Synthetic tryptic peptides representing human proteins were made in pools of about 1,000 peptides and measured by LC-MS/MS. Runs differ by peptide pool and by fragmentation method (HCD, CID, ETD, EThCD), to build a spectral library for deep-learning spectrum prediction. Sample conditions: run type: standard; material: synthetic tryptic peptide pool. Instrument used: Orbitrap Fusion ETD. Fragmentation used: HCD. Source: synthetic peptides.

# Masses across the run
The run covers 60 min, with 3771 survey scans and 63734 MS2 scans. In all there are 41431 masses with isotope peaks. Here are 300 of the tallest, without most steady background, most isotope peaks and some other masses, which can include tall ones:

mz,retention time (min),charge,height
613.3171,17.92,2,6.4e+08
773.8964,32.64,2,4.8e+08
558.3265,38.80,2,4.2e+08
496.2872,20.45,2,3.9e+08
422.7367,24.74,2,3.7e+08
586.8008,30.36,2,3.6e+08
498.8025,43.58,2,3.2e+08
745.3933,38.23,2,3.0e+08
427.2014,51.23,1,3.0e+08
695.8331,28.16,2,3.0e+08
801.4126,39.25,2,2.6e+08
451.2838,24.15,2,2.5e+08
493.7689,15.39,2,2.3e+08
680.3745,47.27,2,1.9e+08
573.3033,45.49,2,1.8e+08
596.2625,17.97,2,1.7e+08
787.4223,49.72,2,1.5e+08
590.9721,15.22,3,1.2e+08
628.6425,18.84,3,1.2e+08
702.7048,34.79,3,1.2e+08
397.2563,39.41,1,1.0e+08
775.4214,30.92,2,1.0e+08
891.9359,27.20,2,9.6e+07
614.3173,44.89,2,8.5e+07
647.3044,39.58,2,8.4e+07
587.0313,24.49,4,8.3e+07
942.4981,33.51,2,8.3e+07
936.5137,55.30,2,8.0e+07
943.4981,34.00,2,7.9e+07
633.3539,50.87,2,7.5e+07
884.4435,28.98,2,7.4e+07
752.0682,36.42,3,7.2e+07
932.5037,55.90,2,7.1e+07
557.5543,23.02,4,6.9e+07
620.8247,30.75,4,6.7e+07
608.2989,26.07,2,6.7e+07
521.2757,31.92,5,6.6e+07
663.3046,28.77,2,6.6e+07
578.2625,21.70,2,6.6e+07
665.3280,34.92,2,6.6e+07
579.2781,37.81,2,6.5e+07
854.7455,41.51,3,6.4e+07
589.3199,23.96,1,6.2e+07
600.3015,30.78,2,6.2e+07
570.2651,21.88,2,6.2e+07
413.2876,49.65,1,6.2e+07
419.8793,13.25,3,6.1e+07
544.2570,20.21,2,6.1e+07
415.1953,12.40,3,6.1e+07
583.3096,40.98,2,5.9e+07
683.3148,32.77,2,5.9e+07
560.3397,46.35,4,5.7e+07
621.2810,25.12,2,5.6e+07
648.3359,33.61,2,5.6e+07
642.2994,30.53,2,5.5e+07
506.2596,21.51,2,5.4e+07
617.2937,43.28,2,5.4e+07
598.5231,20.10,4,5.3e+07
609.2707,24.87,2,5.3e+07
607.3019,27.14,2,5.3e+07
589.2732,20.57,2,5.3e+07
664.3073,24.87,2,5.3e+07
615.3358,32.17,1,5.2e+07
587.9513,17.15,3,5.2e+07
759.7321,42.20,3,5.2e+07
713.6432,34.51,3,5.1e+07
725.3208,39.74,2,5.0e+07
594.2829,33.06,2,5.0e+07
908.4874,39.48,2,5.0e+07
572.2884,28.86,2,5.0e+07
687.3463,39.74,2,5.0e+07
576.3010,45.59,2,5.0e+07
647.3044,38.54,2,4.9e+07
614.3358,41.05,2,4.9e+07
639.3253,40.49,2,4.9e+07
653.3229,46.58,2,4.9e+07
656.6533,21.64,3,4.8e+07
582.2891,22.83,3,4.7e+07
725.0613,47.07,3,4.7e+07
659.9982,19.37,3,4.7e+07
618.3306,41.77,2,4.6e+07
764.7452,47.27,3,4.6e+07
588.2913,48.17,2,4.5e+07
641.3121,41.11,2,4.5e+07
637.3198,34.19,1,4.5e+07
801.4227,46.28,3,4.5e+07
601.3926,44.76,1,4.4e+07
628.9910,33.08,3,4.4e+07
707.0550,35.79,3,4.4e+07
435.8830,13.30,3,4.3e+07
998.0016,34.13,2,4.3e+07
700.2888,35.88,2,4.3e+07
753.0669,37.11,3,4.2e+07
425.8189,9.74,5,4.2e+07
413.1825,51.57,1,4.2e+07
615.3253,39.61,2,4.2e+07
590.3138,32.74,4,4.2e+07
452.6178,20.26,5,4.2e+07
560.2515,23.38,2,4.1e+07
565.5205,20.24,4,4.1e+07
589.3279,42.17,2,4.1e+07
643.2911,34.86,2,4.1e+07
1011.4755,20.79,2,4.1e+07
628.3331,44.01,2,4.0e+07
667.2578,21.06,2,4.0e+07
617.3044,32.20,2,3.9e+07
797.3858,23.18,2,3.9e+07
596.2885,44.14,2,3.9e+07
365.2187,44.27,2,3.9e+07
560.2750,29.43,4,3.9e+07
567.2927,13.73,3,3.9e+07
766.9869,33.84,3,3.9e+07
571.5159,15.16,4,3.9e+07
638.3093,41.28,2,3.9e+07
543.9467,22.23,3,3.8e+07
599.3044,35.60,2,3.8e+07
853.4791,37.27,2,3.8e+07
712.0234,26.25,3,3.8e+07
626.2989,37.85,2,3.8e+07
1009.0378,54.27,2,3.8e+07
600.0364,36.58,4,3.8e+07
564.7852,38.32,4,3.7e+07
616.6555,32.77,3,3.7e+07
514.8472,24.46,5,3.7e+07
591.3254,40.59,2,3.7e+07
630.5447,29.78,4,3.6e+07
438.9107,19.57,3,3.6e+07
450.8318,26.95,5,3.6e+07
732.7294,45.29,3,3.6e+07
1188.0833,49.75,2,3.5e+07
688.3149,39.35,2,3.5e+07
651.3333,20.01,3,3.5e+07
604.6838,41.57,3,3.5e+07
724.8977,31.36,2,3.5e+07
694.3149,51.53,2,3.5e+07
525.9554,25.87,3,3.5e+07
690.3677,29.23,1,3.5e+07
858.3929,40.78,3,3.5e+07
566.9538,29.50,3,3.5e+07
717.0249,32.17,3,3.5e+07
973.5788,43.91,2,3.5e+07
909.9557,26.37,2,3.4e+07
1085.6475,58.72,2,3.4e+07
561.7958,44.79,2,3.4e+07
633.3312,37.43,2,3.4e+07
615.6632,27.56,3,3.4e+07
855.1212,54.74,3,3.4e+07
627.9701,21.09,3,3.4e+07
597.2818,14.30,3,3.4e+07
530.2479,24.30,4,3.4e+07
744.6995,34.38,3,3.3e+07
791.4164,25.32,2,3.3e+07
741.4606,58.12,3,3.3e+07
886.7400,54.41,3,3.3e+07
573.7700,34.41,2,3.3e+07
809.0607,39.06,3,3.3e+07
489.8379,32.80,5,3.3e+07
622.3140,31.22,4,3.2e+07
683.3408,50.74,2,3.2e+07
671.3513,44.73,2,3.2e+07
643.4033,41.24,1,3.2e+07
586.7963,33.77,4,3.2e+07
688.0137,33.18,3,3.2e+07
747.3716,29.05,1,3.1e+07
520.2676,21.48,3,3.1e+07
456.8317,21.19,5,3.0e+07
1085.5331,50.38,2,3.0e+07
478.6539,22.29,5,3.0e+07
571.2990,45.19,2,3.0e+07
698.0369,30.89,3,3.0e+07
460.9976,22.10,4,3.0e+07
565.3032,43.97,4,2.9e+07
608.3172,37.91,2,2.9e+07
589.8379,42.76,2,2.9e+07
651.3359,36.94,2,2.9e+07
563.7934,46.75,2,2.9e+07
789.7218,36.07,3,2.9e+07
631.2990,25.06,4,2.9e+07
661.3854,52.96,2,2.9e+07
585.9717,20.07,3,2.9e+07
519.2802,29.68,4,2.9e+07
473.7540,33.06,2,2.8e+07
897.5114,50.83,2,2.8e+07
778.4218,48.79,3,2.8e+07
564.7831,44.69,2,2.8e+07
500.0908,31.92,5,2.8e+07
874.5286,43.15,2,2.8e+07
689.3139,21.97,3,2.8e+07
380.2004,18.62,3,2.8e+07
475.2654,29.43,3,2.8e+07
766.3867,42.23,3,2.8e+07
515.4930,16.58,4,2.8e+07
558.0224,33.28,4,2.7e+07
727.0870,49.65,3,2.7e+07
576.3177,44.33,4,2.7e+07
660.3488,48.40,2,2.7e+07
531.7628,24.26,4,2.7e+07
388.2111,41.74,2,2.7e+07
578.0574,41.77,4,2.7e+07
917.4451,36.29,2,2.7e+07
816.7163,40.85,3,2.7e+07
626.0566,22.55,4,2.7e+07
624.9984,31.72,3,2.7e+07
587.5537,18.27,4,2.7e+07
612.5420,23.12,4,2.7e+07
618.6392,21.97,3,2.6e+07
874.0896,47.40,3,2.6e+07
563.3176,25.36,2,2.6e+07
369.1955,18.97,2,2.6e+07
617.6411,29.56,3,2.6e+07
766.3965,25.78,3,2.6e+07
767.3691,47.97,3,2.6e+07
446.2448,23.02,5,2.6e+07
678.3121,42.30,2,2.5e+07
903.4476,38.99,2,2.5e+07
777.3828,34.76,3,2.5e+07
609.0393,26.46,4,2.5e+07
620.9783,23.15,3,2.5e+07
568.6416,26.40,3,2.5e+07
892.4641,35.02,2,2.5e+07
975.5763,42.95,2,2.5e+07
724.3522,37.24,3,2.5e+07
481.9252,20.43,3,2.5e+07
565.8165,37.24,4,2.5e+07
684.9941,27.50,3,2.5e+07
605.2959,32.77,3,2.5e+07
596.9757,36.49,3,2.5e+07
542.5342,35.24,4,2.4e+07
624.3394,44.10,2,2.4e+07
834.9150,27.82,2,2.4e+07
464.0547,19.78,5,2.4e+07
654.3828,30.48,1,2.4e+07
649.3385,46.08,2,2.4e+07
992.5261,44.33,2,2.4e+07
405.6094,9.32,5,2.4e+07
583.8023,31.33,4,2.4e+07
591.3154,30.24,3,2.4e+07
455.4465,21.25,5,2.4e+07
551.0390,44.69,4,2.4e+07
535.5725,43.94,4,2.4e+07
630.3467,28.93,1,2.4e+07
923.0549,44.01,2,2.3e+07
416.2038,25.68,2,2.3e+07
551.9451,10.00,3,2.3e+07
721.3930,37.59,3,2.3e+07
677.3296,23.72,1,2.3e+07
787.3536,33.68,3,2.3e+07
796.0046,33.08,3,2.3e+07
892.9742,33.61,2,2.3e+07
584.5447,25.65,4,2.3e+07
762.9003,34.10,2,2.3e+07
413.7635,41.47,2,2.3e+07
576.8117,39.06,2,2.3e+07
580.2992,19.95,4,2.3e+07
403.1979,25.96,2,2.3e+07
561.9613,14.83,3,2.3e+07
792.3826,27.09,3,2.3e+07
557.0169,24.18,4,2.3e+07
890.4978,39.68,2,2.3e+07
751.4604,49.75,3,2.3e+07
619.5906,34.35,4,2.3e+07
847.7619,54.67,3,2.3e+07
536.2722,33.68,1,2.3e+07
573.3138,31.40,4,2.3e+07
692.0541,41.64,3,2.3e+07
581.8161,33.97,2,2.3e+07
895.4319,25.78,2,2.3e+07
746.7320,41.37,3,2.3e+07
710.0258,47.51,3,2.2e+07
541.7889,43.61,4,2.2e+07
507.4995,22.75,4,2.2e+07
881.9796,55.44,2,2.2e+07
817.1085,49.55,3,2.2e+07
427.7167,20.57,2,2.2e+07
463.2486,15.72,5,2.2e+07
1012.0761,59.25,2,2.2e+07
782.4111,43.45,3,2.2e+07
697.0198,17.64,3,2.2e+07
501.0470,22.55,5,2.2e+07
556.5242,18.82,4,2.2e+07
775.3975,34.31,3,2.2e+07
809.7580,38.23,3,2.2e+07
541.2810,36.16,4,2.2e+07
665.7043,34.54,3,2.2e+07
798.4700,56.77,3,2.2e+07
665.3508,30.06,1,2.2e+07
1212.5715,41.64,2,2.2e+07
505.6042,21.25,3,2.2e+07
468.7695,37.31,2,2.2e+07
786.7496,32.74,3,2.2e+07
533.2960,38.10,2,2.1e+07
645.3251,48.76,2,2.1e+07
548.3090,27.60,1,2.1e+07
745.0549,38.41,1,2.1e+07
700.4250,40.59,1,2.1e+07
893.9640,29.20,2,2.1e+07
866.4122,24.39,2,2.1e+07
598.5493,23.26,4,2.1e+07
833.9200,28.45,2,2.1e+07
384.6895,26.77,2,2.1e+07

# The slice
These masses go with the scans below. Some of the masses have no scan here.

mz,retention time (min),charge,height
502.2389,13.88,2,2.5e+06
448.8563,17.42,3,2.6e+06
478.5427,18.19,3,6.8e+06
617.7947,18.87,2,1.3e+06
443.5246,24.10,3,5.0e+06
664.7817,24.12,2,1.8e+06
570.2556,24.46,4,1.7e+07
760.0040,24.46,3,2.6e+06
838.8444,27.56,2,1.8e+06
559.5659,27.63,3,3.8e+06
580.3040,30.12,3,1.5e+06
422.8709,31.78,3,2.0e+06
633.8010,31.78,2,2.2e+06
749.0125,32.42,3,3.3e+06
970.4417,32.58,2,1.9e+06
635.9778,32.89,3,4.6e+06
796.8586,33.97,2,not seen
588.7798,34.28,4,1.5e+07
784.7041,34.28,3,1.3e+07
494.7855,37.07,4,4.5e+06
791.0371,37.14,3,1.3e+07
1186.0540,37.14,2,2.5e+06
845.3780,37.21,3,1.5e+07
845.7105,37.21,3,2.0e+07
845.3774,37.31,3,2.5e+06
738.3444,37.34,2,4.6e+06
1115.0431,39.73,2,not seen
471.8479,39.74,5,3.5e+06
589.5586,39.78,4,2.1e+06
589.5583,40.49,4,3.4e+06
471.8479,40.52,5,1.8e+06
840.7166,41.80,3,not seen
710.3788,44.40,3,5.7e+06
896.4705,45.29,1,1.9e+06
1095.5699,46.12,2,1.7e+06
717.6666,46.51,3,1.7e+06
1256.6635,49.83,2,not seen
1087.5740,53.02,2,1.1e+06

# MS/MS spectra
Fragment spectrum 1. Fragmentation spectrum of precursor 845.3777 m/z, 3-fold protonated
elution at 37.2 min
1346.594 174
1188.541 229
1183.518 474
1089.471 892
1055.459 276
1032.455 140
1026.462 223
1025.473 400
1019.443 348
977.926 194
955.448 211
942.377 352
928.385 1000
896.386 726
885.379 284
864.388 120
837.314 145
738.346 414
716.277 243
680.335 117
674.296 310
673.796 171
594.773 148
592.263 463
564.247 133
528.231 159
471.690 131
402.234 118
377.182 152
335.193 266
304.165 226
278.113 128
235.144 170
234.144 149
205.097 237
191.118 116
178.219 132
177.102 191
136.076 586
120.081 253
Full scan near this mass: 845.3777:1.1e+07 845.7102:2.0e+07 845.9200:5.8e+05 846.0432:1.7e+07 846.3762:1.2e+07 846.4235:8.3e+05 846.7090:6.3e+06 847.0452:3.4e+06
Matched peaks:
234.144: y2
335.193: y3
738.346: y7
885.379: y8
1032.455: y9
1089.471: y10
1188.541: y11
594.773: y11^2
716.277: b6
942.377: b8
471.690: b8^2
1055.459: b9
528.231: b9^2
1183.518: b10
592.263: b10^2
1346.594: b11
673.796: b11^2
1025.473: y10-CH4SO
191.118: a2
177.102: int GF-CO
205.097: int GF
304.165: int VGF
120.081: imm F
136.076: imm Y
1026.462: y10-CH4SO 13C
Best candidate: AFAEHC[Carbamidomethyl]PELQYVGFM[Oxidation]GC[Carbamidomethyl]SVTSK
Certainty: very strong

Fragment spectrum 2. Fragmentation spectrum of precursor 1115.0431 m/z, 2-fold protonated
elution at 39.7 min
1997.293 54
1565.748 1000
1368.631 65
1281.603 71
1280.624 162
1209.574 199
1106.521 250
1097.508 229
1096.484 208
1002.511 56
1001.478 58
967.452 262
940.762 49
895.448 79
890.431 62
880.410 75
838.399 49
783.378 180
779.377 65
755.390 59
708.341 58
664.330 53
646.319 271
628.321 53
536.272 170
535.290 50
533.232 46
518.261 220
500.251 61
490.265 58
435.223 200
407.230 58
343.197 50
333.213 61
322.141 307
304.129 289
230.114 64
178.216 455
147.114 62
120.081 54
Matched peaks:
147.114: y1
333.213: y3
708.341: y7
779.377: y8
880.410: y9
967.452: y10
1096.484: y11
1209.574: y12
1280.624: y13
1565.748: y16
783.378: y16^2
322.141: b3
435.223: b4
536.272: b5
664.330: b6
838.399: y17-H2O^2
304.129: b3-H2O
518.261: b5-H2O
646.319: b6-H2O
1002.511: b10-H2O
407.230: a4
1106.521: prec-NH3^2
230.114: int TQ
343.197: int LTQ
490.265: int FLTQ
120.081: imm F
Best candidate: SSFLTQPTSALESTAC[Carbamidomethyl]GSASVK
Certainty: very strong

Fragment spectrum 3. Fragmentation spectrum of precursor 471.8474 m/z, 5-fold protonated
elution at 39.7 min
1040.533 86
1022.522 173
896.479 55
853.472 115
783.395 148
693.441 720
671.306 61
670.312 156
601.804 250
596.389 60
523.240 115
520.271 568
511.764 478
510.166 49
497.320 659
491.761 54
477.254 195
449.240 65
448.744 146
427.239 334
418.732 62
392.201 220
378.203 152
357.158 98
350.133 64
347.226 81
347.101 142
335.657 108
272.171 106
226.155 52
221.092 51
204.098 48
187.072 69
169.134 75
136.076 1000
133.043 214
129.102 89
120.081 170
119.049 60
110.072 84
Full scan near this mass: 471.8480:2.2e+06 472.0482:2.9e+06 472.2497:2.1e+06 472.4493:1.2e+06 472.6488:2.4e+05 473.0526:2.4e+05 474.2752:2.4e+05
Matched peaks:
272.171: y2
497.320: y4
596.389: y5
693.441: y6
347.226: y6^2
853.472: y7
427.239: y7^2
491.761: y8^2
520.271: y9^2
601.804: y10^2
523.240: b4
670.312: b5
335.657: b5^2
783.395: b6
392.201: b6^2
896.479: b7
448.744: b7^2
477.254: b8^2
1040.533: b9
1022.522: b9-H2O
511.764: b9-H2O^2
187.072: int GE
221.092: int YG
226.155: int PK
347.101: int GEC[Carbamidomethyl]
350.133: int YGE
357.158: int C[Carbamidomethyl]PV
510.166: int YGEC[Carbamidomethyl]
110.072: imm H
120.081: imm F
133.043: imm C(cam)
136.076: imm Y
449.240: b7^2 13C
671.306: b5 13C
Best candidate: HTFHFLLGSIYGEC[Carbamidomethyl]PVPKPR
Certainty: very strong

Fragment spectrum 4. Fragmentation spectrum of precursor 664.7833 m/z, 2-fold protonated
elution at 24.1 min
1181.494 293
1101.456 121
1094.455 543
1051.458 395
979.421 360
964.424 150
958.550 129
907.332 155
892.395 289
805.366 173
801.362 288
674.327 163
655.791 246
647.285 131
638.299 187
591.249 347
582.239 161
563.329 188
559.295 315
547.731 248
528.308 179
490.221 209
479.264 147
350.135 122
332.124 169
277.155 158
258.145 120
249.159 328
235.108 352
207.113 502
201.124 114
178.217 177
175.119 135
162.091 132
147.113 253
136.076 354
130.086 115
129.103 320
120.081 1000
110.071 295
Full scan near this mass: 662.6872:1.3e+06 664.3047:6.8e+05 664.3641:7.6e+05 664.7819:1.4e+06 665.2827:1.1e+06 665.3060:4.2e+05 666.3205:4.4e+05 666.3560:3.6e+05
Matched peaks:
147.113: y1
559.295: y4
674.327: y5
805.366: y6
892.395: y7
979.421: y8
490.221: y8^2
1094.455: y9
547.731: y9^2
1181.494: y10
591.249: y10^2
235.108: b2
350.135: b3
907.332: b8
129.103: y1-H2O
130.086: y1-NH3
258.145: y2-NH3
582.239: y10-H2O^2
332.124: b3-H2O
207.113: a2
110.071: imm H
120.081: imm F
Best candidate: FSDSSMDHFQK
Certainty: very strong

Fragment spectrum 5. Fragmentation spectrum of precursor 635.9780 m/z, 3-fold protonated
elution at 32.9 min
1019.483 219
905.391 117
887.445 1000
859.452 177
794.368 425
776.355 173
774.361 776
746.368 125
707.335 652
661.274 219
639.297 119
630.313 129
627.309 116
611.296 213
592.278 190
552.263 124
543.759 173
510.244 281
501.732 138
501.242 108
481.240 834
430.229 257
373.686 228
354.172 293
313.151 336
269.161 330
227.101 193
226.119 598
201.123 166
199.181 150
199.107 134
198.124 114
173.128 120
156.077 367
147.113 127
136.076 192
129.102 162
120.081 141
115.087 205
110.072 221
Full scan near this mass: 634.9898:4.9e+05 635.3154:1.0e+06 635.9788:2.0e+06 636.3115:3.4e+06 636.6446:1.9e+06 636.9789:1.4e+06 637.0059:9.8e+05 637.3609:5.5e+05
Matched peaks:
156.077: y1
269.161: y2
481.240: y4
707.335: y6
354.172: y6^2
794.368: y7
1019.483: y9
510.244: y9^2
611.296: b5
774.361: b6
887.445: b7
592.278: y5-H2O
776.355: y7-H2O
501.242: y9-H2O^2
501.732: y9-NH3^2
199.181: a2
746.368: a6
859.452: a7
173.128: int IS-CO
198.124: int PQ-CO
199.107: int PE-CO
201.123: int IS
226.119: int PQ
227.101: int PE
313.151: int PQS
552.263: int PEPDL
110.072: imm H
136.076: imm Y
Best candidate: LISHC[Carbamidomethyl]YIPQSPEPDLH
Certainty: very strong

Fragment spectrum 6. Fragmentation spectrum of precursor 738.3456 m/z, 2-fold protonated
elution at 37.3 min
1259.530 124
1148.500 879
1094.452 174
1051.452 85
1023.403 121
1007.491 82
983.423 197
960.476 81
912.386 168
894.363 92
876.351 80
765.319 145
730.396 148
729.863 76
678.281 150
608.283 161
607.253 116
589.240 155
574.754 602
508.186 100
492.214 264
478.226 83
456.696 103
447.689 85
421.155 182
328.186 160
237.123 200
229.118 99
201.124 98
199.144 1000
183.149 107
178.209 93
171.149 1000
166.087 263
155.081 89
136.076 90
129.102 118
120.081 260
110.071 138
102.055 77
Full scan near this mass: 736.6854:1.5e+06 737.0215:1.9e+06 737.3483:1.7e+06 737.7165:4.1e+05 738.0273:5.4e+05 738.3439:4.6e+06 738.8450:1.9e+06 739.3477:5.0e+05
Matched peaks:
166.087: y1
237.123: y2
608.283: y5
1051.452: y9
1148.500: y10
574.754: y10^2
199.144: b2
328.186: b3
1259.530: y11-H2O
171.149: a2
155.081: int PG
201.124: int VE-CO
229.118: int VE
678.281: int PGEQEH
102.055: imm E
110.071: imm H
120.081: imm F
Best candidate: VVEPGEQEHSFAF
Certainty: very strong

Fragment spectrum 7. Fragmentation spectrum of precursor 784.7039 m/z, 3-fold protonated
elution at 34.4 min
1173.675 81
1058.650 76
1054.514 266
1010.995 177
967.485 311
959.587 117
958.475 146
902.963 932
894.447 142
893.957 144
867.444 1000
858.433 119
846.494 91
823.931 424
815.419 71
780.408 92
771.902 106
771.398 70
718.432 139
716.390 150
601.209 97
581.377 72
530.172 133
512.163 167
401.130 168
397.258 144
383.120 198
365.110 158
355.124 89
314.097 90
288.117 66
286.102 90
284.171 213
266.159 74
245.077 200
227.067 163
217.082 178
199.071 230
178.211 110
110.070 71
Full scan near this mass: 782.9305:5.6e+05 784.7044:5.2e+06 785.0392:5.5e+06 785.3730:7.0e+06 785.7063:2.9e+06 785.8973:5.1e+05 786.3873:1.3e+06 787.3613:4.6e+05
Matched peaks:
284.171: y2
397.258: y3
581.377: y5
718.432: y6
846.494: y7
959.587: y8
1058.650: y9
1173.675: y10
716.390: y12^2
780.408: y13^2
823.931: y14^2
867.444: y15^2
902.963: y16^2
967.485: y17^2
1010.995: y18^2
1054.514: y19^2
245.077: b2
266.159: y2-H2O
771.398: y13-H2O^2
771.902: y13-NH3^2
815.419: y14-NH3^2
858.433: y15-H2O^2
893.957: y16-H2O^2
894.447: y16-NH3^2
958.475: y17-H2O^2
227.067: b2-H2O
314.097: b3-H2O
401.130: b4-H2O
530.172: b5-H2O
601.209: b6-H2O
217.082: a2
288.117: int SEA
110.070: imm H
Best candidate: EDSSEASSQEEDVLQHAIIHK
Certainty: very strong

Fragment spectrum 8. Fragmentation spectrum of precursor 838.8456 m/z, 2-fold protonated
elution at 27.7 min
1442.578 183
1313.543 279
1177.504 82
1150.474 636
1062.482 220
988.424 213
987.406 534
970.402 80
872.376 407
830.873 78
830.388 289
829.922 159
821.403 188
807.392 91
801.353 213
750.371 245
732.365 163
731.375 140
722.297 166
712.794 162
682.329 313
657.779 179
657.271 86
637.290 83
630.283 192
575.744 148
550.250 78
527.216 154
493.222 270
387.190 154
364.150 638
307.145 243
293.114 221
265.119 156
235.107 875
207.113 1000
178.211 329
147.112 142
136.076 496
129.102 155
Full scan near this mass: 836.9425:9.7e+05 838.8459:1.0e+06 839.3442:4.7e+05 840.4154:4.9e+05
Matched peaks:
147.112: y1
307.145: y2
493.222: y3
630.283: y4
801.353: y6
872.376: y7
987.406: y8
1150.474: y9
575.744: y9^2
1313.543: y10
657.271: y10^2
1442.578: y11
235.107: b2
364.150: b3
527.216: b4
129.102: y1-H2O
970.402: y8-NH3
712.794: y11-H2O^2
207.113: a2
265.119: int YE-CO
293.114: int YE
136.076: imm Y
988.424: y8 13C
Best candidate: AYEYYDAGNHWC[Carbamidomethyl]K
Certainty: very strong

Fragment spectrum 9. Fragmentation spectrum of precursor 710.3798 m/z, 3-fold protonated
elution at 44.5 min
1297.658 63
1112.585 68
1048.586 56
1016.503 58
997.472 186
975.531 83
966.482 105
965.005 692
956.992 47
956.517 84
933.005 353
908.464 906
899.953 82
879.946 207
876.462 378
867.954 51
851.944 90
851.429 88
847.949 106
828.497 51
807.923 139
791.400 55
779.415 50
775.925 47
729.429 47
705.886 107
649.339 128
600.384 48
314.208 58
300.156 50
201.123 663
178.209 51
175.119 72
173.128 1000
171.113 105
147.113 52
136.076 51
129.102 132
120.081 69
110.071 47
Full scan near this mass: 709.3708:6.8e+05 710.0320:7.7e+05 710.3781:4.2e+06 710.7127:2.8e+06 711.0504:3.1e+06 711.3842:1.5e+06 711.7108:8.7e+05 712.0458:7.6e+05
Matched peaks:
175.119: y1
600.384: y5
729.429: y6
828.497: y7
975.531: y8
1112.585: y9
1297.658: y11
649.339: y11^2
705.886: y12^2
779.415: y13^2
807.923: y14^2
879.946: y16^2
908.464: y17^2
965.005: y18^2
201.123: b2
314.208: b3
1048.586: y9-CH4SO
775.925: y14-CH4SO^2
847.949: y16-CH4SO^2
876.462: y17-CH4SO^2
899.953: y17-NH3^2
933.005: y18-CH4SO^2
173.128: a2
171.113: int IG
110.071: imm H
120.081: imm F
Best candidate: TVIGGSGFLGQHM[Oxidation]VEQLLAR
Certainty: very strong

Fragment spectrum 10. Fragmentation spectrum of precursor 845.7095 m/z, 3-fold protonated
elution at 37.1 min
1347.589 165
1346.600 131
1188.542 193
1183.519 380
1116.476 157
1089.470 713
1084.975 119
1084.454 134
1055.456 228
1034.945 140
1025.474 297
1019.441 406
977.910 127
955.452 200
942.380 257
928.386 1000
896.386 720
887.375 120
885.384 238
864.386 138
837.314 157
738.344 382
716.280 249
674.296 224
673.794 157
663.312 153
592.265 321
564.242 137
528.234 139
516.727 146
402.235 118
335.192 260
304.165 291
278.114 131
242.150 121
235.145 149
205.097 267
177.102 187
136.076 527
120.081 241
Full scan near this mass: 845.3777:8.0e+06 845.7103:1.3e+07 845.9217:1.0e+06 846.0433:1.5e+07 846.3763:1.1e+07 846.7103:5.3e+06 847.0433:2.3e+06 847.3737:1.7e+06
Matched peaks:
335.192: y3
738.344: y7
885.384: y8
516.727: y9^2
1089.470: y10
1188.542: y11
716.280: b6
942.380: b8
1055.456: b9
528.234: b9^2
1183.519: b10
592.265: b10^2
1346.600: b11
673.794: b11^2
663.312: y6-H2O
1025.474: y10-CH4SO
177.102: int GF-CO
205.097: int GF
242.150: int LQ
304.165: int VGF
120.081: imm F
136.076: imm Y
674.296: b11^2 13C
1347.589: b11 13C
Best candidate: AFAEHC[Carbamidomethyl]PELQYVGFM[Oxidation]GC[Carbamidomethyl]SVTSK picked at isotope +1
Certainty: strong

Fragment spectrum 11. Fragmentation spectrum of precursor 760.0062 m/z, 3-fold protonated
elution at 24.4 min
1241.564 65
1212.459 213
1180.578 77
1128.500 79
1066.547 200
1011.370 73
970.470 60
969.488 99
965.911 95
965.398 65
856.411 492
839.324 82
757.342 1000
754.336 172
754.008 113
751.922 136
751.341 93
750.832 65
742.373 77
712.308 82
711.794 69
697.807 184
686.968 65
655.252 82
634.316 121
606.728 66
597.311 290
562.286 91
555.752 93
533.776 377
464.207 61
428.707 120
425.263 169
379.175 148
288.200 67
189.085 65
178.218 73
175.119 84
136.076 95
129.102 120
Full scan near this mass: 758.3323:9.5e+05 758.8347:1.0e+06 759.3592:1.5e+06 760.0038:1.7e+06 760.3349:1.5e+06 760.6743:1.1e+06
Matched peaks:
175.119: y1
288.200: y2
425.263: y3
597.311: y5
757.342: y6
379.175: y6^2
856.411: y7
428.707: y7^2
969.488: y8
1066.547: y9
533.776: y9^2
562.286: y10^2
1180.578: y11
634.316: y12^2
965.398: y18^2
464.207: b4
839.324: b7
1011.370: b9
1212.459: b12
606.728: b12^2
655.252: b13^2
711.794: b14^2
754.008: prec-H2O^3
754.336: prec-NH3^3
136.076: imm Y
965.911: y18^2 13C
Best candidate: YGKDSC[Carbamidomethyl]QGDSGGPLVC[Carbamidomethyl]GDHLR
Certainty: very strong

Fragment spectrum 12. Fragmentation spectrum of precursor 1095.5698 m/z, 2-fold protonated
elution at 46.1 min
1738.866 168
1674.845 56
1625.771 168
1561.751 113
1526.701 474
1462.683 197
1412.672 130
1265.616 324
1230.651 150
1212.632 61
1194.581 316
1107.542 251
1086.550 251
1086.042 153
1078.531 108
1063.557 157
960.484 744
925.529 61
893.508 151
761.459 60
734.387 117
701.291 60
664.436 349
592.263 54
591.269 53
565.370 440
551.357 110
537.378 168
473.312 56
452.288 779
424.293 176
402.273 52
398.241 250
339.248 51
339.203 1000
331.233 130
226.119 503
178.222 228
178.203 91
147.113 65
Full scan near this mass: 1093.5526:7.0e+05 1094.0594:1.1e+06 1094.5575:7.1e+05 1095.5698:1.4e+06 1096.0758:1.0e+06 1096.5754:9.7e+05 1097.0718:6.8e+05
Matched peaks:
147.113: y1
331.233: y3
402.273: y4
473.312: y5
734.387: y7
960.484: y9
1107.542: y10
1194.581: y11
1265.616: y12
1412.672: y13
1526.701: y14
1625.771: y15
1738.866: y16
226.119: b2
339.203: b3
452.288: b4
565.370: b5
664.436: b6
925.529: b8
1230.651: b11
1462.683: y14-CH4SO
1561.751: y15-CH4SO
1674.845: y16-CH4SO
761.459: b7-NH3
1212.632: b11-H2O
424.293: a4
537.378: a5
1063.557: prec-CH4SO^2
1086.550: prec-H2O^2
Best candidate: PQLILVNM[Oxidation]ASFPEC[Carbamidomethyl]TAAAIK
Certainty: very strong

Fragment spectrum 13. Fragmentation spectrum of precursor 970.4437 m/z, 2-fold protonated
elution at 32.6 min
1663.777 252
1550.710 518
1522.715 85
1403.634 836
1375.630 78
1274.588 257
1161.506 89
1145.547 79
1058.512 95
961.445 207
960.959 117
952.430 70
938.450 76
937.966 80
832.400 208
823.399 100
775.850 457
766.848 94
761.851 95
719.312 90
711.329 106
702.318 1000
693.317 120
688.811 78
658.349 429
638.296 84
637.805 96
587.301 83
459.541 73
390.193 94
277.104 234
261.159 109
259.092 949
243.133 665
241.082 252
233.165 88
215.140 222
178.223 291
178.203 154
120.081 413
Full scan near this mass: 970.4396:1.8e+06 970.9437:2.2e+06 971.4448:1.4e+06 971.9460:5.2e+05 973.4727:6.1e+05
Matched peaks:
277.104: y2
390.193: y3
243.133: b2
658.349: b6
1058.512: b10
1145.547: b11
1274.588: b12
637.805: b12^2
1403.634: b13
702.318: b13^2
1550.710: b14
775.850: b14^2
1663.777: b15
832.400: b15^2
259.092: y2-H2O
711.329: y12-NH3^2
693.317: b13-H2O^2
766.848: b14-H2O^2
823.399: b15-H2O^2
215.140: a2
1375.630: a13
1522.715: a14
961.445: prec-H2O^2
233.165: int FL-CO
261.159: int FL
120.081: imm F
638.296: b12^2 13C
Best candidate: LESTARPSESSEEFLEE
Certainty: very strong

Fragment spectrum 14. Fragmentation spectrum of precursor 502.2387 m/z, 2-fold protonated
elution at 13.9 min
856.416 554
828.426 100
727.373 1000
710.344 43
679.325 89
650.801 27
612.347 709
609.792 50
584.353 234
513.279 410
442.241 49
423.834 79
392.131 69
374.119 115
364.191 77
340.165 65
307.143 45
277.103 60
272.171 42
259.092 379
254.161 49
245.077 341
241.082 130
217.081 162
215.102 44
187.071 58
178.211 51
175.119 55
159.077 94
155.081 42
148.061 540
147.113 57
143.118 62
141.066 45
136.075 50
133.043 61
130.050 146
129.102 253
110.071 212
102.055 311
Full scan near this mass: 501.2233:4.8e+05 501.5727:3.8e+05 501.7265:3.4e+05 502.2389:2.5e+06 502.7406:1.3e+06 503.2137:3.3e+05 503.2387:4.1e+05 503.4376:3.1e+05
Matched peaks:
148.061: y1
277.103: y2
392.131: y3
254.161: b2
442.241: b4
513.279: b5
612.347: b6
727.373: b7
364.191: b7^2
856.416: b8
130.050: y1-H2O
259.092: y2-H2O
374.119: y3-H2O
710.344: b7-NH3
584.353: a6
828.426: a8
215.102: int VD
217.081: int DE-CO
245.077: int DE
102.055: imm E
Best candidate: RPSTAVDEE
Certainty: very strong

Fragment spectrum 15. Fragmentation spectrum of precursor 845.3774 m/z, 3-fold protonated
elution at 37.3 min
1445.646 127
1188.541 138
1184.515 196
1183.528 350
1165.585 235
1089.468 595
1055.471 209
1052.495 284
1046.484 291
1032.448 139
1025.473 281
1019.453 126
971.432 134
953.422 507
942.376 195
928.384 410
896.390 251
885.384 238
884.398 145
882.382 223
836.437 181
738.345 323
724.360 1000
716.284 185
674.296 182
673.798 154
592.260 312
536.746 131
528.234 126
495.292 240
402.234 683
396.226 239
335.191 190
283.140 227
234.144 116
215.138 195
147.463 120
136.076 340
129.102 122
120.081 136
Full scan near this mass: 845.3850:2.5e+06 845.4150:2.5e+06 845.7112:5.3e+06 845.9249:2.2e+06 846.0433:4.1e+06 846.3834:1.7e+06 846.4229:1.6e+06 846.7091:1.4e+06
The same precursor as scan 1 and at about the same time. Recurring here: that scan's b11^2, y2, y3, y7, y8, y9, y10 and y11.
Matched peaks:
234.144: y2
335.191: y3
738.345: y7
885.384: y8
1032.448: y9
1089.468: y10
1188.541: y11
716.284: b6
942.376: b8
1055.471: b9
528.234: b9^2
1183.528: b10
592.260: b10^2
673.798: b11^2
1445.646: b12
129.102: y1-H2O
1025.473: y10-CH4SO
120.081: imm F
136.076: imm Y
674.296: b11^2 13C
1184.515: b10 13C
Best candidate: AFAEHC[Carbamidomethyl]PELQYVGFM[Oxidation]GC[Carbamidomethyl]SVTSK
Certainty: very strong

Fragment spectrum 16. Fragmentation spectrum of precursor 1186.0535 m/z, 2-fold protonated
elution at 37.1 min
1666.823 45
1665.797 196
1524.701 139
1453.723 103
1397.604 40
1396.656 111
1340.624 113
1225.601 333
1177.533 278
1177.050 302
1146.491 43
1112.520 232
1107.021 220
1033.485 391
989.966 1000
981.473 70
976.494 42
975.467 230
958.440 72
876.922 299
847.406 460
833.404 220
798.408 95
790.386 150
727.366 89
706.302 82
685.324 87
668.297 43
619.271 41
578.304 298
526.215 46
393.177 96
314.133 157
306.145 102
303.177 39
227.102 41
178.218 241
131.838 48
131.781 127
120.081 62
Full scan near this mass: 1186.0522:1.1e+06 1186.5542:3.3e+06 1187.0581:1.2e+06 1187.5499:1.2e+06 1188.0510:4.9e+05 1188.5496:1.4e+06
Matched peaks:
303.177: y3
578.304: y5
790.386: y7
847.406: y8
975.467: y9
1112.520: y10
1225.601: y11
1340.624: y12
1453.723: y13
727.366: y13^2
1665.797: y15
833.404: y15^2
876.922: y16^2
989.966: y18^2
1033.485: y19^2
1107.021: y20^2
306.145: b3
393.177: b4
619.271: b6
706.302: b7
1146.491: b11
1396.656: b13
1524.701: b14
958.440: y9-NH3
1177.050: prec-H2O^2
1177.533: prec-NH3^2
227.102: int PE
314.133: int SPE
526.215: int PESPD
120.081: imm F
1666.823: y15 13C
Best candidate: SAFSPESPDLDLHQGPDFQGAR
Certainty: very strong

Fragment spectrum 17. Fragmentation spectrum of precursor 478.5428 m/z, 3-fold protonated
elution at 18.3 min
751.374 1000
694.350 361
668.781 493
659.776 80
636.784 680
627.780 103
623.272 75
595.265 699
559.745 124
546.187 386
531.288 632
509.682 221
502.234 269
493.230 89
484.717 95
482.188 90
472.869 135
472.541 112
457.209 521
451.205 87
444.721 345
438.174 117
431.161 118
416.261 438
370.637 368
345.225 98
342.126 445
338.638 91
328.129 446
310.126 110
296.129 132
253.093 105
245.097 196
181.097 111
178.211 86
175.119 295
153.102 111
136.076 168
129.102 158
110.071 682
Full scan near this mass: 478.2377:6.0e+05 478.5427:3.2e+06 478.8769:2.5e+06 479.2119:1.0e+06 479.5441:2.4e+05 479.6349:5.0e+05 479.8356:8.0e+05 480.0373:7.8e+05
Matched peaks:
175.119: y1
345.225: y3
416.261: y4
531.288: y5
694.350: y6
751.374: y7
444.721: y8^2
502.234: y9^2
559.745: y10^2
595.265: y11^2
668.781: y12^2
245.097: b2
431.161: b4
546.187: b5
342.126: b6^2
370.637: b7^2
509.682: b9^2
493.230: y9-H2O^2
636.784: y12-CH4SO^2
659.776: y12-H2O^2
181.097: b2-CH4SO
482.188: b5-CH4SO
457.209: prec-CH4SO^3
472.541: prec-H2O^3
472.869: prec-NH3^3
253.093: int DH
110.071: imm H
136.076: imm Y
Best candidate: PM[Oxidation]ADDHGYDAVAR
Certainty: very strong

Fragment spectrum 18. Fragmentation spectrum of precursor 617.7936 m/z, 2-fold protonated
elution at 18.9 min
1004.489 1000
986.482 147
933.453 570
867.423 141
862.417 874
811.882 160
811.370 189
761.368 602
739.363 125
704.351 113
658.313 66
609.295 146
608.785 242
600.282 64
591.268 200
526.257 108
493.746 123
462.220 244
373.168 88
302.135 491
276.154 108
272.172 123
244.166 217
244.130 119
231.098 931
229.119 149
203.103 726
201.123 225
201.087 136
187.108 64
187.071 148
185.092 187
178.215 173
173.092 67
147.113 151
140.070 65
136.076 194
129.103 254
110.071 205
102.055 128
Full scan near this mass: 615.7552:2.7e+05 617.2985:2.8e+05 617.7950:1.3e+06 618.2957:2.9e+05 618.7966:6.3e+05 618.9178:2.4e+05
Matched peaks:
147.113: y1
276.154: y2
462.220: y4
591.268: y5
704.351: y6
761.368: y7
862.417: y8
933.453: y9
1004.489: y10
231.098: b2
302.135: b3
373.168: b4
129.103: y1-H2O
986.482: y10-H2O
493.746: y10-H2O^2
203.103: a2
608.785: prec-H2O^2
173.092: int AT
187.071: int EG
201.087: int EA
244.130: int AAT
102.055: imm E
609.295: prec-H2O^2 13C
Best candidate: TEAATGLEGEEK
Certainty: very strong

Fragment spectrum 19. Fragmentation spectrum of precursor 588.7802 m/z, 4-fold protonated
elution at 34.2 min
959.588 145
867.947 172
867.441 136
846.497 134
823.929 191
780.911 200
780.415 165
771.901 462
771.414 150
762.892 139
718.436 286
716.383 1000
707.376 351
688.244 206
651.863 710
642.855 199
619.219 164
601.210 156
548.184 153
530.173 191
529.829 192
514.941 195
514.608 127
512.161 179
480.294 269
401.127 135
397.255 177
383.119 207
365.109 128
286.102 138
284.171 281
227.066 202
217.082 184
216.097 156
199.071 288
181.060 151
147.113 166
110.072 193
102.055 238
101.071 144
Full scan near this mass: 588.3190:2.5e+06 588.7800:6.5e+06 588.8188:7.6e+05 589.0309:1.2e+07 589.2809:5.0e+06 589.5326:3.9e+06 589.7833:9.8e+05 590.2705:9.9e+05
The same neutral mass as scan 7, at another charge and at about the same time. Shared peaks include that scan's y3, y6, y7, y8, y12^2, y13^2, y14^2 and y15^2.
Matched peaks:
147.113: y1
284.171: y2
397.255: y3
718.436: y6
846.497: y7
959.588: y8
480.294: y8^2
529.829: y9^2
651.863: y11^2
716.383: y12^2
780.415: y13^2
823.929: y14^2
867.441: y15^2
548.184: b5
619.219: b6
642.855: y11-H2O^2
707.376: y12-H2O^2
771.414: y13-H2O^2
771.901: y13-NH3^2
227.066: b2-H2O
401.127: b4-H2O
530.173: b5-H2O
601.210: b6-H2O
688.244: b7-H2O
102.055: a1
217.082: a2
216.097: int SQ
101.071: imm Q
110.072: imm H
780.911: y13^2 13C
867.947: y15^2 13C
Best candidate: EDSSEASSQEEDVLQHAIIHK
Certainty: very strong

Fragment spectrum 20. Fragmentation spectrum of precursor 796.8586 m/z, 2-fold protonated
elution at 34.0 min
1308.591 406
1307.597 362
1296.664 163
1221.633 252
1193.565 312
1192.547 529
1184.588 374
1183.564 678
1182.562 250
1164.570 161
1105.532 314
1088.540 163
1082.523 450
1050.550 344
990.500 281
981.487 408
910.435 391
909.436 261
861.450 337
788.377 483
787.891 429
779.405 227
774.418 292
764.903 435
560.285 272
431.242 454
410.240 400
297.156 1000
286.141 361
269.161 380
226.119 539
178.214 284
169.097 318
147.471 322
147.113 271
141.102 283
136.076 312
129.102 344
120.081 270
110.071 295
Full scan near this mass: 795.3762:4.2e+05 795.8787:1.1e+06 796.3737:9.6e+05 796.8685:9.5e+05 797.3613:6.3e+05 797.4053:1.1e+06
Matched peaks:
147.113: y1
431.242: y3
560.285: y4
774.418: y6
861.450: y7
990.500: y8
1105.532: y9
1192.547: y10
1307.597: y11
286.141: b3
129.102: y1-H2O
110.071: imm H
120.081: imm F
1193.565: y10 13C
1308.591: y11 13C
Best candidate: DGLDSDESTLEHFK
Certainty: very strong

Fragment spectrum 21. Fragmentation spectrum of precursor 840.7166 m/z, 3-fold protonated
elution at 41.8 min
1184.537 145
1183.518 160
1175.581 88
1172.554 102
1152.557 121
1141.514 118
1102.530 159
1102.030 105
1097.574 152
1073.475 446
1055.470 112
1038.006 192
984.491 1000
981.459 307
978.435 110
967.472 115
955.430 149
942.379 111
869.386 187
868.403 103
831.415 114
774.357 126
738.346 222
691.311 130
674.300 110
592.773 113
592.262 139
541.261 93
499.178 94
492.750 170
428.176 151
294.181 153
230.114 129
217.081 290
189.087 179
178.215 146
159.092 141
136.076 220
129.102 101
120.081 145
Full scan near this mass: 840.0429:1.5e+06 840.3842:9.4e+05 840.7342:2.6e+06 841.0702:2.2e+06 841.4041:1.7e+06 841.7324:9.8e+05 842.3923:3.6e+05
Matched peaks:
738.346: y7
869.386: y8
1073.475: y10
1172.554: y11
942.379: b8
1055.470: b9
1183.518: b10
592.262: b10^2
129.102: y1-H2O
159.092: y3-H2O^2
1141.514: y20-H2O^2
120.081: imm F
136.076: imm Y
592.773: b10^2 13C
1184.537: b10 13C
Best candidate: AFAEHC[Carbamidomethyl]PELQYVGFMGC[Carbamidomethyl]SVTSK picked at isotope +2
Certainty: strong

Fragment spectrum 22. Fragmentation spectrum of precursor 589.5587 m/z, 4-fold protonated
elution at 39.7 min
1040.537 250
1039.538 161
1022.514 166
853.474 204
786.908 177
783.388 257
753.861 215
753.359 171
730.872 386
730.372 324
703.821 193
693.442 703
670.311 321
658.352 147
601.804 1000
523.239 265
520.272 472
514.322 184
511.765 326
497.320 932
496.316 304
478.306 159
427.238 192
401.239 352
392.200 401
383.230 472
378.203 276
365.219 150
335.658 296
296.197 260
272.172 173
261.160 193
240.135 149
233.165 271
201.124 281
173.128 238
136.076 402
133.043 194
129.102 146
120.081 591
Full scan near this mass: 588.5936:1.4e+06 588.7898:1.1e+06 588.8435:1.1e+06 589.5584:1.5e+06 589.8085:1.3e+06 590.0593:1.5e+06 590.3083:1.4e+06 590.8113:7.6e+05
Same neutral mass as scan 3, at another charge and at about the same time. Recurring here: that scan's b9, y2, y4, y6, y7, y7^2, y9^2 and y10^2.
Matched peaks:
272.172: y2
497.320: y4
693.442: y6
853.474: y7
427.238: y7^2
1039.538: y9
520.272: y9^2
601.804: y10^2
658.352: y11^2
730.372: y13^2
786.908: y14^2
523.239: b4
670.311: b5
335.658: b5^2
783.388: b6
392.200: b6^2
1040.537: b9
1022.514: b9-H2O
511.765: b9-H2O^2
173.128: int SI-CO
201.124: int SI
233.165: int FL-CO
261.160: int FL
120.081: imm F
133.043: imm C(cam)
136.076: imm Y
730.872: y13^2 13C
Best candidate: HTFHFLLGSIYGEC[Carbamidomethyl]PVPKPR
Certainty: very strong

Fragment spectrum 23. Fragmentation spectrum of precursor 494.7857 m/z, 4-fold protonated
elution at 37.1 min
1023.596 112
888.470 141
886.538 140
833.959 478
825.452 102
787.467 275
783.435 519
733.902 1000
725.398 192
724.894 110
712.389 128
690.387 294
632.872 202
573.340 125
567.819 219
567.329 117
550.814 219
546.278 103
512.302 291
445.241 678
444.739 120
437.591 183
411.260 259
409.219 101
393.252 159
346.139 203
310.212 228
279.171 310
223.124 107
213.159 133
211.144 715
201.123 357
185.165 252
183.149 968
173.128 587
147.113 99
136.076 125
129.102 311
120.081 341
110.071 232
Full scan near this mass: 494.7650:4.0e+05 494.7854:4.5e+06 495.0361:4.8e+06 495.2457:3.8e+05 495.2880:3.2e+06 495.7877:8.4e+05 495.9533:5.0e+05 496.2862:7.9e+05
Matched peaks:
147.113: y1
445.241: y4
223.124: y4^2
573.340: y5
787.467: y7
886.538: y8
1023.596: y9
512.302: y9^2
632.872: y11^2
690.387: y12^2
733.902: y13^2
783.435: y14^2
833.959: y15^2
211.144: b2
310.212: b3
411.260: b4
712.389: b7
129.102: y1-H2O
567.329: y10-H2O^2
567.819: y10-NH3^2
724.894: y13-H2O^2
393.252: b4-H2O
183.149: a2
173.128: int VT-CO
185.165: int LV-CO
201.123: int VT
213.159: int LV
110.071: imm H
725.398: y13-H2O^2 13C
Best candidate: PLVTVSDLQHVTLKPNSK
Certainty: very strong

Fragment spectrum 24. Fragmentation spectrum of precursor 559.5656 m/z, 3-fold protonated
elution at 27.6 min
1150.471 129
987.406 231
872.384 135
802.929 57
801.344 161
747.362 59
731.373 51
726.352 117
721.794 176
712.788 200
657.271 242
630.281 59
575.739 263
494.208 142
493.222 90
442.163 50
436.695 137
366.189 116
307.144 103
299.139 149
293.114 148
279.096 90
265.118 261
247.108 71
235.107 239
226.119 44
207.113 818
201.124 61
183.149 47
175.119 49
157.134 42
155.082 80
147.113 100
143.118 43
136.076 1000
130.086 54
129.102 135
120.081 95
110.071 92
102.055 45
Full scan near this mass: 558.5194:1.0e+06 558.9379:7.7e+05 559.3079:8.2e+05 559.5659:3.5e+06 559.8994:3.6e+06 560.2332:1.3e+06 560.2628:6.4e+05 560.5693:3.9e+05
The same neutral mass as scan 8, in a different charge state and at about the same time. The peaks in common include scan 8's y3, y4, y6, y7, y8, y9, y9^2 and y10^2.
Matched peaks:
147.113: y1
307.144: y2
493.222: y3
630.281: y4
801.344: y6
872.384: y7
436.695: y7^2
987.406: y8
494.208: y8^2
1150.471: y9
575.739: y9^2
657.271: y10^2
721.794: y11^2
235.107: b2
129.102: y1-H2O
130.086: y1-NH3
712.788: y11-H2O^2
207.113: a2
265.118: int YE-CO
279.096: int YD
293.114: int YE
442.163: int YYD
102.055: imm E
110.071: imm H
136.076: imm Y
Best candidate: AYEYYDAGNHWC[Carbamidomethyl]K
Certainty: very strong

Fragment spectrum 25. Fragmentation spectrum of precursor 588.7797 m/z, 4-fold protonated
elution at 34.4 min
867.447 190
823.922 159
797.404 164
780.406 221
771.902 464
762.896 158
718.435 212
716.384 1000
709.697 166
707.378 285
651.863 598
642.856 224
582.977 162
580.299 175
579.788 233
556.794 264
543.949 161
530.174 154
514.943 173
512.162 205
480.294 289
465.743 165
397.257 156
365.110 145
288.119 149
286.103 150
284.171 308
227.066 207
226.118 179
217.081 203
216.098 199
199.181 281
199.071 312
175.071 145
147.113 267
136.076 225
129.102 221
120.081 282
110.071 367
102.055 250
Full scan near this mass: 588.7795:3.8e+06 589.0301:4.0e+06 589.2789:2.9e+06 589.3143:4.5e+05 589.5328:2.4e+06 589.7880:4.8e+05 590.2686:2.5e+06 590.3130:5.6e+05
The same neutral mass as scan 7, at another charge and at about the same time. Shared peaks include scan 7's y2, y3, y6, y12^2, y13^2, y14^2 and y15^2.
Matched peaks:
147.113: y1
284.171: y2
397.257: y3
718.435: y6
480.294: y8^2
651.863: y11^2
716.384: y12^2
780.406: y13^2
823.922: y14^2
867.447: y15^2
129.102: y1-H2O
642.856: y11-H2O^2
707.378: y12-H2O^2
771.902: y13-NH3^2
227.066: b2-H2O
530.174: b5-H2O
102.055: a1
217.081: a2
175.071: int SS
216.098: int SQ
288.119: int SEA
110.071: imm H
Best candidate: EDSSEASSQEEDVLQHAIIHK
Certainty: very strong

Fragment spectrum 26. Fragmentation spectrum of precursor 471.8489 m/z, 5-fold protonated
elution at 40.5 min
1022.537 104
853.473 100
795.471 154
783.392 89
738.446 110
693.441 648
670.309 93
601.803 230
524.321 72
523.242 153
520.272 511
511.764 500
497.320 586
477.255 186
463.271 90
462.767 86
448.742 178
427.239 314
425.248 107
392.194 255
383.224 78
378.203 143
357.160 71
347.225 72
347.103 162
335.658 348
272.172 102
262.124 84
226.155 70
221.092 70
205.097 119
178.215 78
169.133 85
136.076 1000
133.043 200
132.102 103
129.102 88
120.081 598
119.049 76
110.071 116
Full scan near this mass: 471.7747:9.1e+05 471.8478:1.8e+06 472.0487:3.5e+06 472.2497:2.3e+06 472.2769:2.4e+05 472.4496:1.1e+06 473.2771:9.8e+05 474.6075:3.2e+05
Same neutral mass as scan 22, at another charge. The peaks in common include scan 22's b6, y2, y4, y6, y7, y7^2, y9^2 and y10^2.
Matched peaks:
272.172: y2
497.320: y4
693.441: y6
347.225: y6^2
853.473: y7
427.239: y7^2
520.272: y9^2
601.803: y10^2
523.242: b4
262.124: b4^2
670.309: b5
335.658: b5^2
783.392: b6
448.742: b7^2
477.255: b8^2
511.764: b9-H2O^2
221.092: int YG
226.155: int PK
347.103: int GEC[Carbamidomethyl]
357.160: int C[Carbamidomethyl]PV
110.071: imm H
120.081: imm F
133.043: imm C(cam)
136.076: imm Y
Best candidate: HTFHFLLGSIYGEC[Carbamidomethyl]PVPKPR
Certainty: very strong

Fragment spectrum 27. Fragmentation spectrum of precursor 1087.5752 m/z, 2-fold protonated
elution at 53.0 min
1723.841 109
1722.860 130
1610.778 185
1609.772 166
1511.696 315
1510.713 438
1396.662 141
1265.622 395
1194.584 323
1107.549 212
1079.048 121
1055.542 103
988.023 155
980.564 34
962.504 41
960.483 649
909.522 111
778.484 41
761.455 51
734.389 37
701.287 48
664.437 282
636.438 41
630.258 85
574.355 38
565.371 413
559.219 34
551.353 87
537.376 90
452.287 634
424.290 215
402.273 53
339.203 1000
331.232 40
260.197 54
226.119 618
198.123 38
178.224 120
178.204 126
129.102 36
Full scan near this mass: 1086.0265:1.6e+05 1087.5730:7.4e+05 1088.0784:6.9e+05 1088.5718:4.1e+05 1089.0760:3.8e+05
Against scan 12, this peptide measures about 15.99 Da lighter. Recurring here: scan 12's b6, y3, y4, y7, y9, y10, y11 and y12. Shifted by that mass: that scan's b8 to 909.522, y13 to 1396.662, y14 to 1510.713, y15 to 1609.772, y16 to 1722.860.
Matched peaks:
260.197: y2
331.232: y3
402.273: y4
574.355: y6
734.389: y7
960.483: y9
1107.549: y10
1194.584: y11
1265.622: y12
1396.662: y13
1510.713: y14
1609.772: y15
1722.860: y16
226.119: b2
339.203: b3
452.287: b4
565.371: b5
664.437: b6
778.484: b7
909.522: b8
980.564: b9
129.102: y1-H2O
761.455: b7-NH3
198.123: a2
424.290: a4
537.376: a5
636.438: a6
1079.048: prec-NH3^2
559.219: int PEC[Carbamidomethyl]TA
630.258: int PEC[Carbamidomethyl]TAA
1511.696: y14 13C
1610.778: y15 13C
1723.841: y16 13C
Best candidate: PQLILVNMASFPEC[Carbamidomethyl]TAAAIK
Certainty: very strong

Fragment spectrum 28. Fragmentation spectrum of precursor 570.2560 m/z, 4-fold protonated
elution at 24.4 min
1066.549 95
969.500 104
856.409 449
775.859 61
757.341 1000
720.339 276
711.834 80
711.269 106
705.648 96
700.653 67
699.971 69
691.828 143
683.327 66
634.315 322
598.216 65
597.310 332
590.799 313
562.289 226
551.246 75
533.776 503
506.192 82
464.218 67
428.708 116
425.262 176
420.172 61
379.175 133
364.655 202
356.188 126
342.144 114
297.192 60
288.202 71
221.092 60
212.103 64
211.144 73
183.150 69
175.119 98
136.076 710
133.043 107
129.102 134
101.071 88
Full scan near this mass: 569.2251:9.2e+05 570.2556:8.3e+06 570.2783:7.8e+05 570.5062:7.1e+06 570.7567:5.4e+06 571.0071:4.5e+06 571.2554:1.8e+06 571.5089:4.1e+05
Same neutral mass as scan 11, at another charge and at about the same time. Recurring here: scan 11's y6^2, y7, y7^2, y8, y9, y9^2, y10^2 and y12^2.
Matched peaks:
175.119: y1
288.202: y2
425.262: y3
597.310: y5
757.341: y6
379.175: y6^2
856.409: y7
428.708: y7^2
969.500: y8
1066.549: y9
533.776: y9^2
356.188: y9^3
562.289: y10^2
590.799: y11^2
634.315: y12^2
691.828: y13^2
720.339: y14^2
705.648: y20^3
221.092: b2
464.218: b4
551.246: b5
420.172: b7^2
506.192: b9^2
775.859: y15-NH3^2
598.216: b12-NH3^2
183.150: int PL-CO
211.144: int PL
212.103: int GGP
101.071: imm Q
133.043: imm C(cam)
136.076: imm Y
Best candidate: YGKDSC[Carbamidomethyl]QGDSGGPLVC[Carbamidomethyl]GDHLR
Certainty: very strong

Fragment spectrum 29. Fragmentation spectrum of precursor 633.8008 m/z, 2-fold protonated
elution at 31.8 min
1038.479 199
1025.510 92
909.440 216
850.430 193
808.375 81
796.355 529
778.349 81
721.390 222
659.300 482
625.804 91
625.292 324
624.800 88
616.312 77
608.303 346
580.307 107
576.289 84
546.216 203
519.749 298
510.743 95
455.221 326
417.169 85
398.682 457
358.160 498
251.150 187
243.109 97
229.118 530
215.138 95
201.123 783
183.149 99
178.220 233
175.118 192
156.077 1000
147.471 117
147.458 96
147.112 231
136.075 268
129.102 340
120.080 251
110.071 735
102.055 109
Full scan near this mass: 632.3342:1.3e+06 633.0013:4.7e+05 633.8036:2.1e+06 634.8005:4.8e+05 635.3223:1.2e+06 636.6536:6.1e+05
Matched peaks:
156.077: y1
243.109: y2
417.169: y4
546.216: y5
659.300: y6
796.355: y7
398.682: y7^2
909.440: y8
455.221: y8^2
1038.479: y9
519.749: y9^2
576.289: y10^2
229.118: b2
358.160: b3
608.303: b5
721.390: b6
850.430: b7
778.349: y7-H2O
510.743: y9-H2O^2
201.123: a2
580.307: a5
624.800: prec-H2O^2
625.292: prec-NH3^2
251.150: int LH
102.055: imm E
110.071: imm H
625.804: prec-NH3^2 13C
Best candidate: DIELHLESSSH
Certainty: very strong

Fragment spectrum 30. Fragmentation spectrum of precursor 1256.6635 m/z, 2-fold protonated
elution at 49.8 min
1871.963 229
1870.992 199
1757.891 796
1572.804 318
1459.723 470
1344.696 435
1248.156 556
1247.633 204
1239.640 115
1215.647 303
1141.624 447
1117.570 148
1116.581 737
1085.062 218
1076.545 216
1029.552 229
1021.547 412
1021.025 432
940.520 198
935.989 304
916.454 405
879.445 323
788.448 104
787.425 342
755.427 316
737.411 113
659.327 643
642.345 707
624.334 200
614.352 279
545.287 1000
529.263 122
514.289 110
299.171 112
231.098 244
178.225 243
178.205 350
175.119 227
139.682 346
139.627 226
Matched peaks:
175.119: y1
545.287: y4
659.327: y5
787.425: y6
916.454: y7
1029.552: y8
1116.581: y9
1215.647: y10
1344.696: y11
1459.723: y12
1572.804: y13
1757.891: y15
879.445: y15^2
1870.992: y16
935.989: y16^2
1085.062: y19^2
1141.624: y20^2
231.098: b2
529.263: b5
642.345: b6
755.427: b7
940.520: b9
1076.545: y19-NH3^2
624.334: b6-H2O
737.411: b7-H2O
614.352: a6
1248.156: prec-NH3^2
299.171: int LQG
1117.570: y9 13C
Best candidate: TELQGLIGQLDEVSLEKNPC[Carbamidomethyl]IR
Certainty: very strong

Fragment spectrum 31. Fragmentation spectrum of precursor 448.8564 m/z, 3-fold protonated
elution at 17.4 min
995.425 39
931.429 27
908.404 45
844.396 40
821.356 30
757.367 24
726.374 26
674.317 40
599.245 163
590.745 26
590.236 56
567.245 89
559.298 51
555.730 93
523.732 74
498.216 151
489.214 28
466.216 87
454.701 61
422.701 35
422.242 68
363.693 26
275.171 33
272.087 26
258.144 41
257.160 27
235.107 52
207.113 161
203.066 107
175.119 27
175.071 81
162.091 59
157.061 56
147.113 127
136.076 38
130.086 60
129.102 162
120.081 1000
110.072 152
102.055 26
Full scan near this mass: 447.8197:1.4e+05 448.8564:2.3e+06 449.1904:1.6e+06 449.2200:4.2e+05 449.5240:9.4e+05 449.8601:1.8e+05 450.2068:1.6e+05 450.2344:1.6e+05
Compared with scan 4, the neutral mass is about 16.00 Da heavier. The peaks in common include scan 4's b2, y1 and y4. Moved by the same mass, divided by the ion's charge: that scan's y6 to 821.356, y8 to 995.425, y8^2 to 498.216, y9^2 to 555.730, y10^2 to 599.245.
Matched peaks:
147.113: y1
275.171: y2
422.242: y3
559.298: y4
821.356: y6
454.701: y7^2
995.425: y8
498.216: y8^2
555.730: y9^2
599.245: y10^2
235.107: b2
129.102: y1-H2O
130.086: y1-NH3
257.160: y2-H2O
258.144: y2-NH3
757.367: y6-CH4SO
844.396: y7-CH4SO
422.701: y7-CH4SO^2
931.429: y8-CH4SO
466.216: y8-CH4SO^2
489.214: y8-H2O^2
523.732: y9-CH4SO^2
567.245: y10-CH4SO^2
590.236: y10-H2O^2
207.113: a2
157.061: int SS-H2O
175.071: int SS
203.066: int SD
110.072: imm H
120.081: imm F
590.745: y10-H2O^2 13C
Best candidate: FSDSSM[Oxidation]DHFQK
Certainty: very strong

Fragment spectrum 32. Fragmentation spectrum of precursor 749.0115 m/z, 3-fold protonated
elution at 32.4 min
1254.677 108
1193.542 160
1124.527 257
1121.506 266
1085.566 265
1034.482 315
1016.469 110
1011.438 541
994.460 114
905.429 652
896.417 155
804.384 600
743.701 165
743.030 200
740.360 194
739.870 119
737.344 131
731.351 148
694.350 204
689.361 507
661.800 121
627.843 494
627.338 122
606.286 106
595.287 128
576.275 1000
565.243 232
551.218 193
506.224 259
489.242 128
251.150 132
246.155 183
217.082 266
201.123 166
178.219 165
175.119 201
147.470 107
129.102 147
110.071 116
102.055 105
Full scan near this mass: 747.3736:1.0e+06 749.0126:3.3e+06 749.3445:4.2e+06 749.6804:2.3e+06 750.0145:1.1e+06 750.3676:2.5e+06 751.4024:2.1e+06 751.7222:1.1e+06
Matched peaks:
175.119: y1
246.155: y2
489.242: y4
576.275: y5
689.361: y6
804.384: y7
905.429: y8
1034.482: y9
1121.506: y10
595.287: b5
694.350: b6
896.417: b8
1011.438: b9
506.224: b9^2
1124.527: b10
606.286: b11^2
1016.469: y9-H2O
1193.542: b11-H2O
661.800: b12-H2O^2
201.123: a2
217.082: int DT
102.055: imm E
110.071: imm H
Best candidate: LDTHQVSDDLSETDISNEAR
Certainty: very strong

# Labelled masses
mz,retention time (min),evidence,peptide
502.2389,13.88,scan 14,RPSTAVDEE
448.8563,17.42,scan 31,FSDSSM[Oxidation]DHFQK
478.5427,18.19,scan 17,PM[Oxidation]ADDHGYDAVAR
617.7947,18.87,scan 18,TEAATGLEGEEK
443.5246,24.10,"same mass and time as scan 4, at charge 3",FSDSSMDHFQK
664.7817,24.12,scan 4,FSDSSMDHFQK
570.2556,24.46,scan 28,YGKDSC[Carbamidomethyl]QGDSGGPLVC[Carbamidomethyl]GDHLR
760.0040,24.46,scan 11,YGKDSC[Carbamidomethyl]QGDSGGPLVC[Carbamidomethyl]GDHLR
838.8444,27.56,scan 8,AYEYYDAGNHWC[Carbamidomethyl]K
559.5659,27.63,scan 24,AYEYYDAGNHWC[Carbamidomethyl]K
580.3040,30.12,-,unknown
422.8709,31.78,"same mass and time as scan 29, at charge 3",DIELHLESSSH
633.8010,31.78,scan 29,DIELHLESSSH
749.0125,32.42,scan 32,LDTHQVSDDLSETDISNEAR
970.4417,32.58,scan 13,LESTARPSESSEEFLEE
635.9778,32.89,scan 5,LISHC[Carbamidomethyl]YIPQSPEPDLH
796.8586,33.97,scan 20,DGLDSDESTLEHFK
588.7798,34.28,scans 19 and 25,EDSSEASSQEEDVLQHAIIHK
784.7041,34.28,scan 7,EDSSEASSQEEDVLQHAIIHK
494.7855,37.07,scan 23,PLVTVSDLQHVTLKPNSK
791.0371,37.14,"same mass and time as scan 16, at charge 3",SAFSPESPDLDLHQGPDFQGAR
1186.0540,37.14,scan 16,SAFSPESPDLDLHQGPDFQGAR
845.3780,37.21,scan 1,AFAEHC[Carbamidomethyl]PELQYVGFM[Oxidation]GC[Carbamidomethyl]SVTSK
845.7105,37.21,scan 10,AFAEHC[Carbamidomethyl]PELQYVGFM[Oxidation]GC[Carbamidomethyl]SVTSK picked at isotope +1
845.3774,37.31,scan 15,AFAEHC[Carbamidomethyl]PELQYVGFM[Oxidation]GC[Carbamidomethyl]SVTSK
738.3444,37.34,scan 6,VVEPGEQEHSFAF
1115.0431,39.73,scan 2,SSFLTQPTSALESTAC[Carbamidomethyl]GSASVK
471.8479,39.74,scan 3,HTFHFLLGSIYGEC[Carbamidomethyl]PVPKPR
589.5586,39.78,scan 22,HTFHFLLGSIYGEC[Carbamidomethyl]PVPKPR
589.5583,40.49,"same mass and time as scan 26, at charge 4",HTFHFLLGSIYGEC[Carbamidomethyl]PVPKPR
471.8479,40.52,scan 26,HTFHFLLGSIYGEC[Carbamidomethyl]PVPKPR
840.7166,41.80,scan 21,AFAEHC[Carbamidomethyl]PELQYVGFMGC[Carbamidomethyl]SVTSK picked at isotope +2
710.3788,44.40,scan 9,TVIGGSGFLGQHM[Oxidation]VEQLLAR
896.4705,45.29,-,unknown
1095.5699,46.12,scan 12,PQLILVNM[Oxidation]ASFPEC[Carbamidomethyl]TAAAIK
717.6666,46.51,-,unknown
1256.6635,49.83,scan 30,TELQGLIGQLDEVSLEKNPC[Carbamidomethyl]IR
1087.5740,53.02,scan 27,PQLILVNMASFPEC[Carbamidomethyl]TAAAIK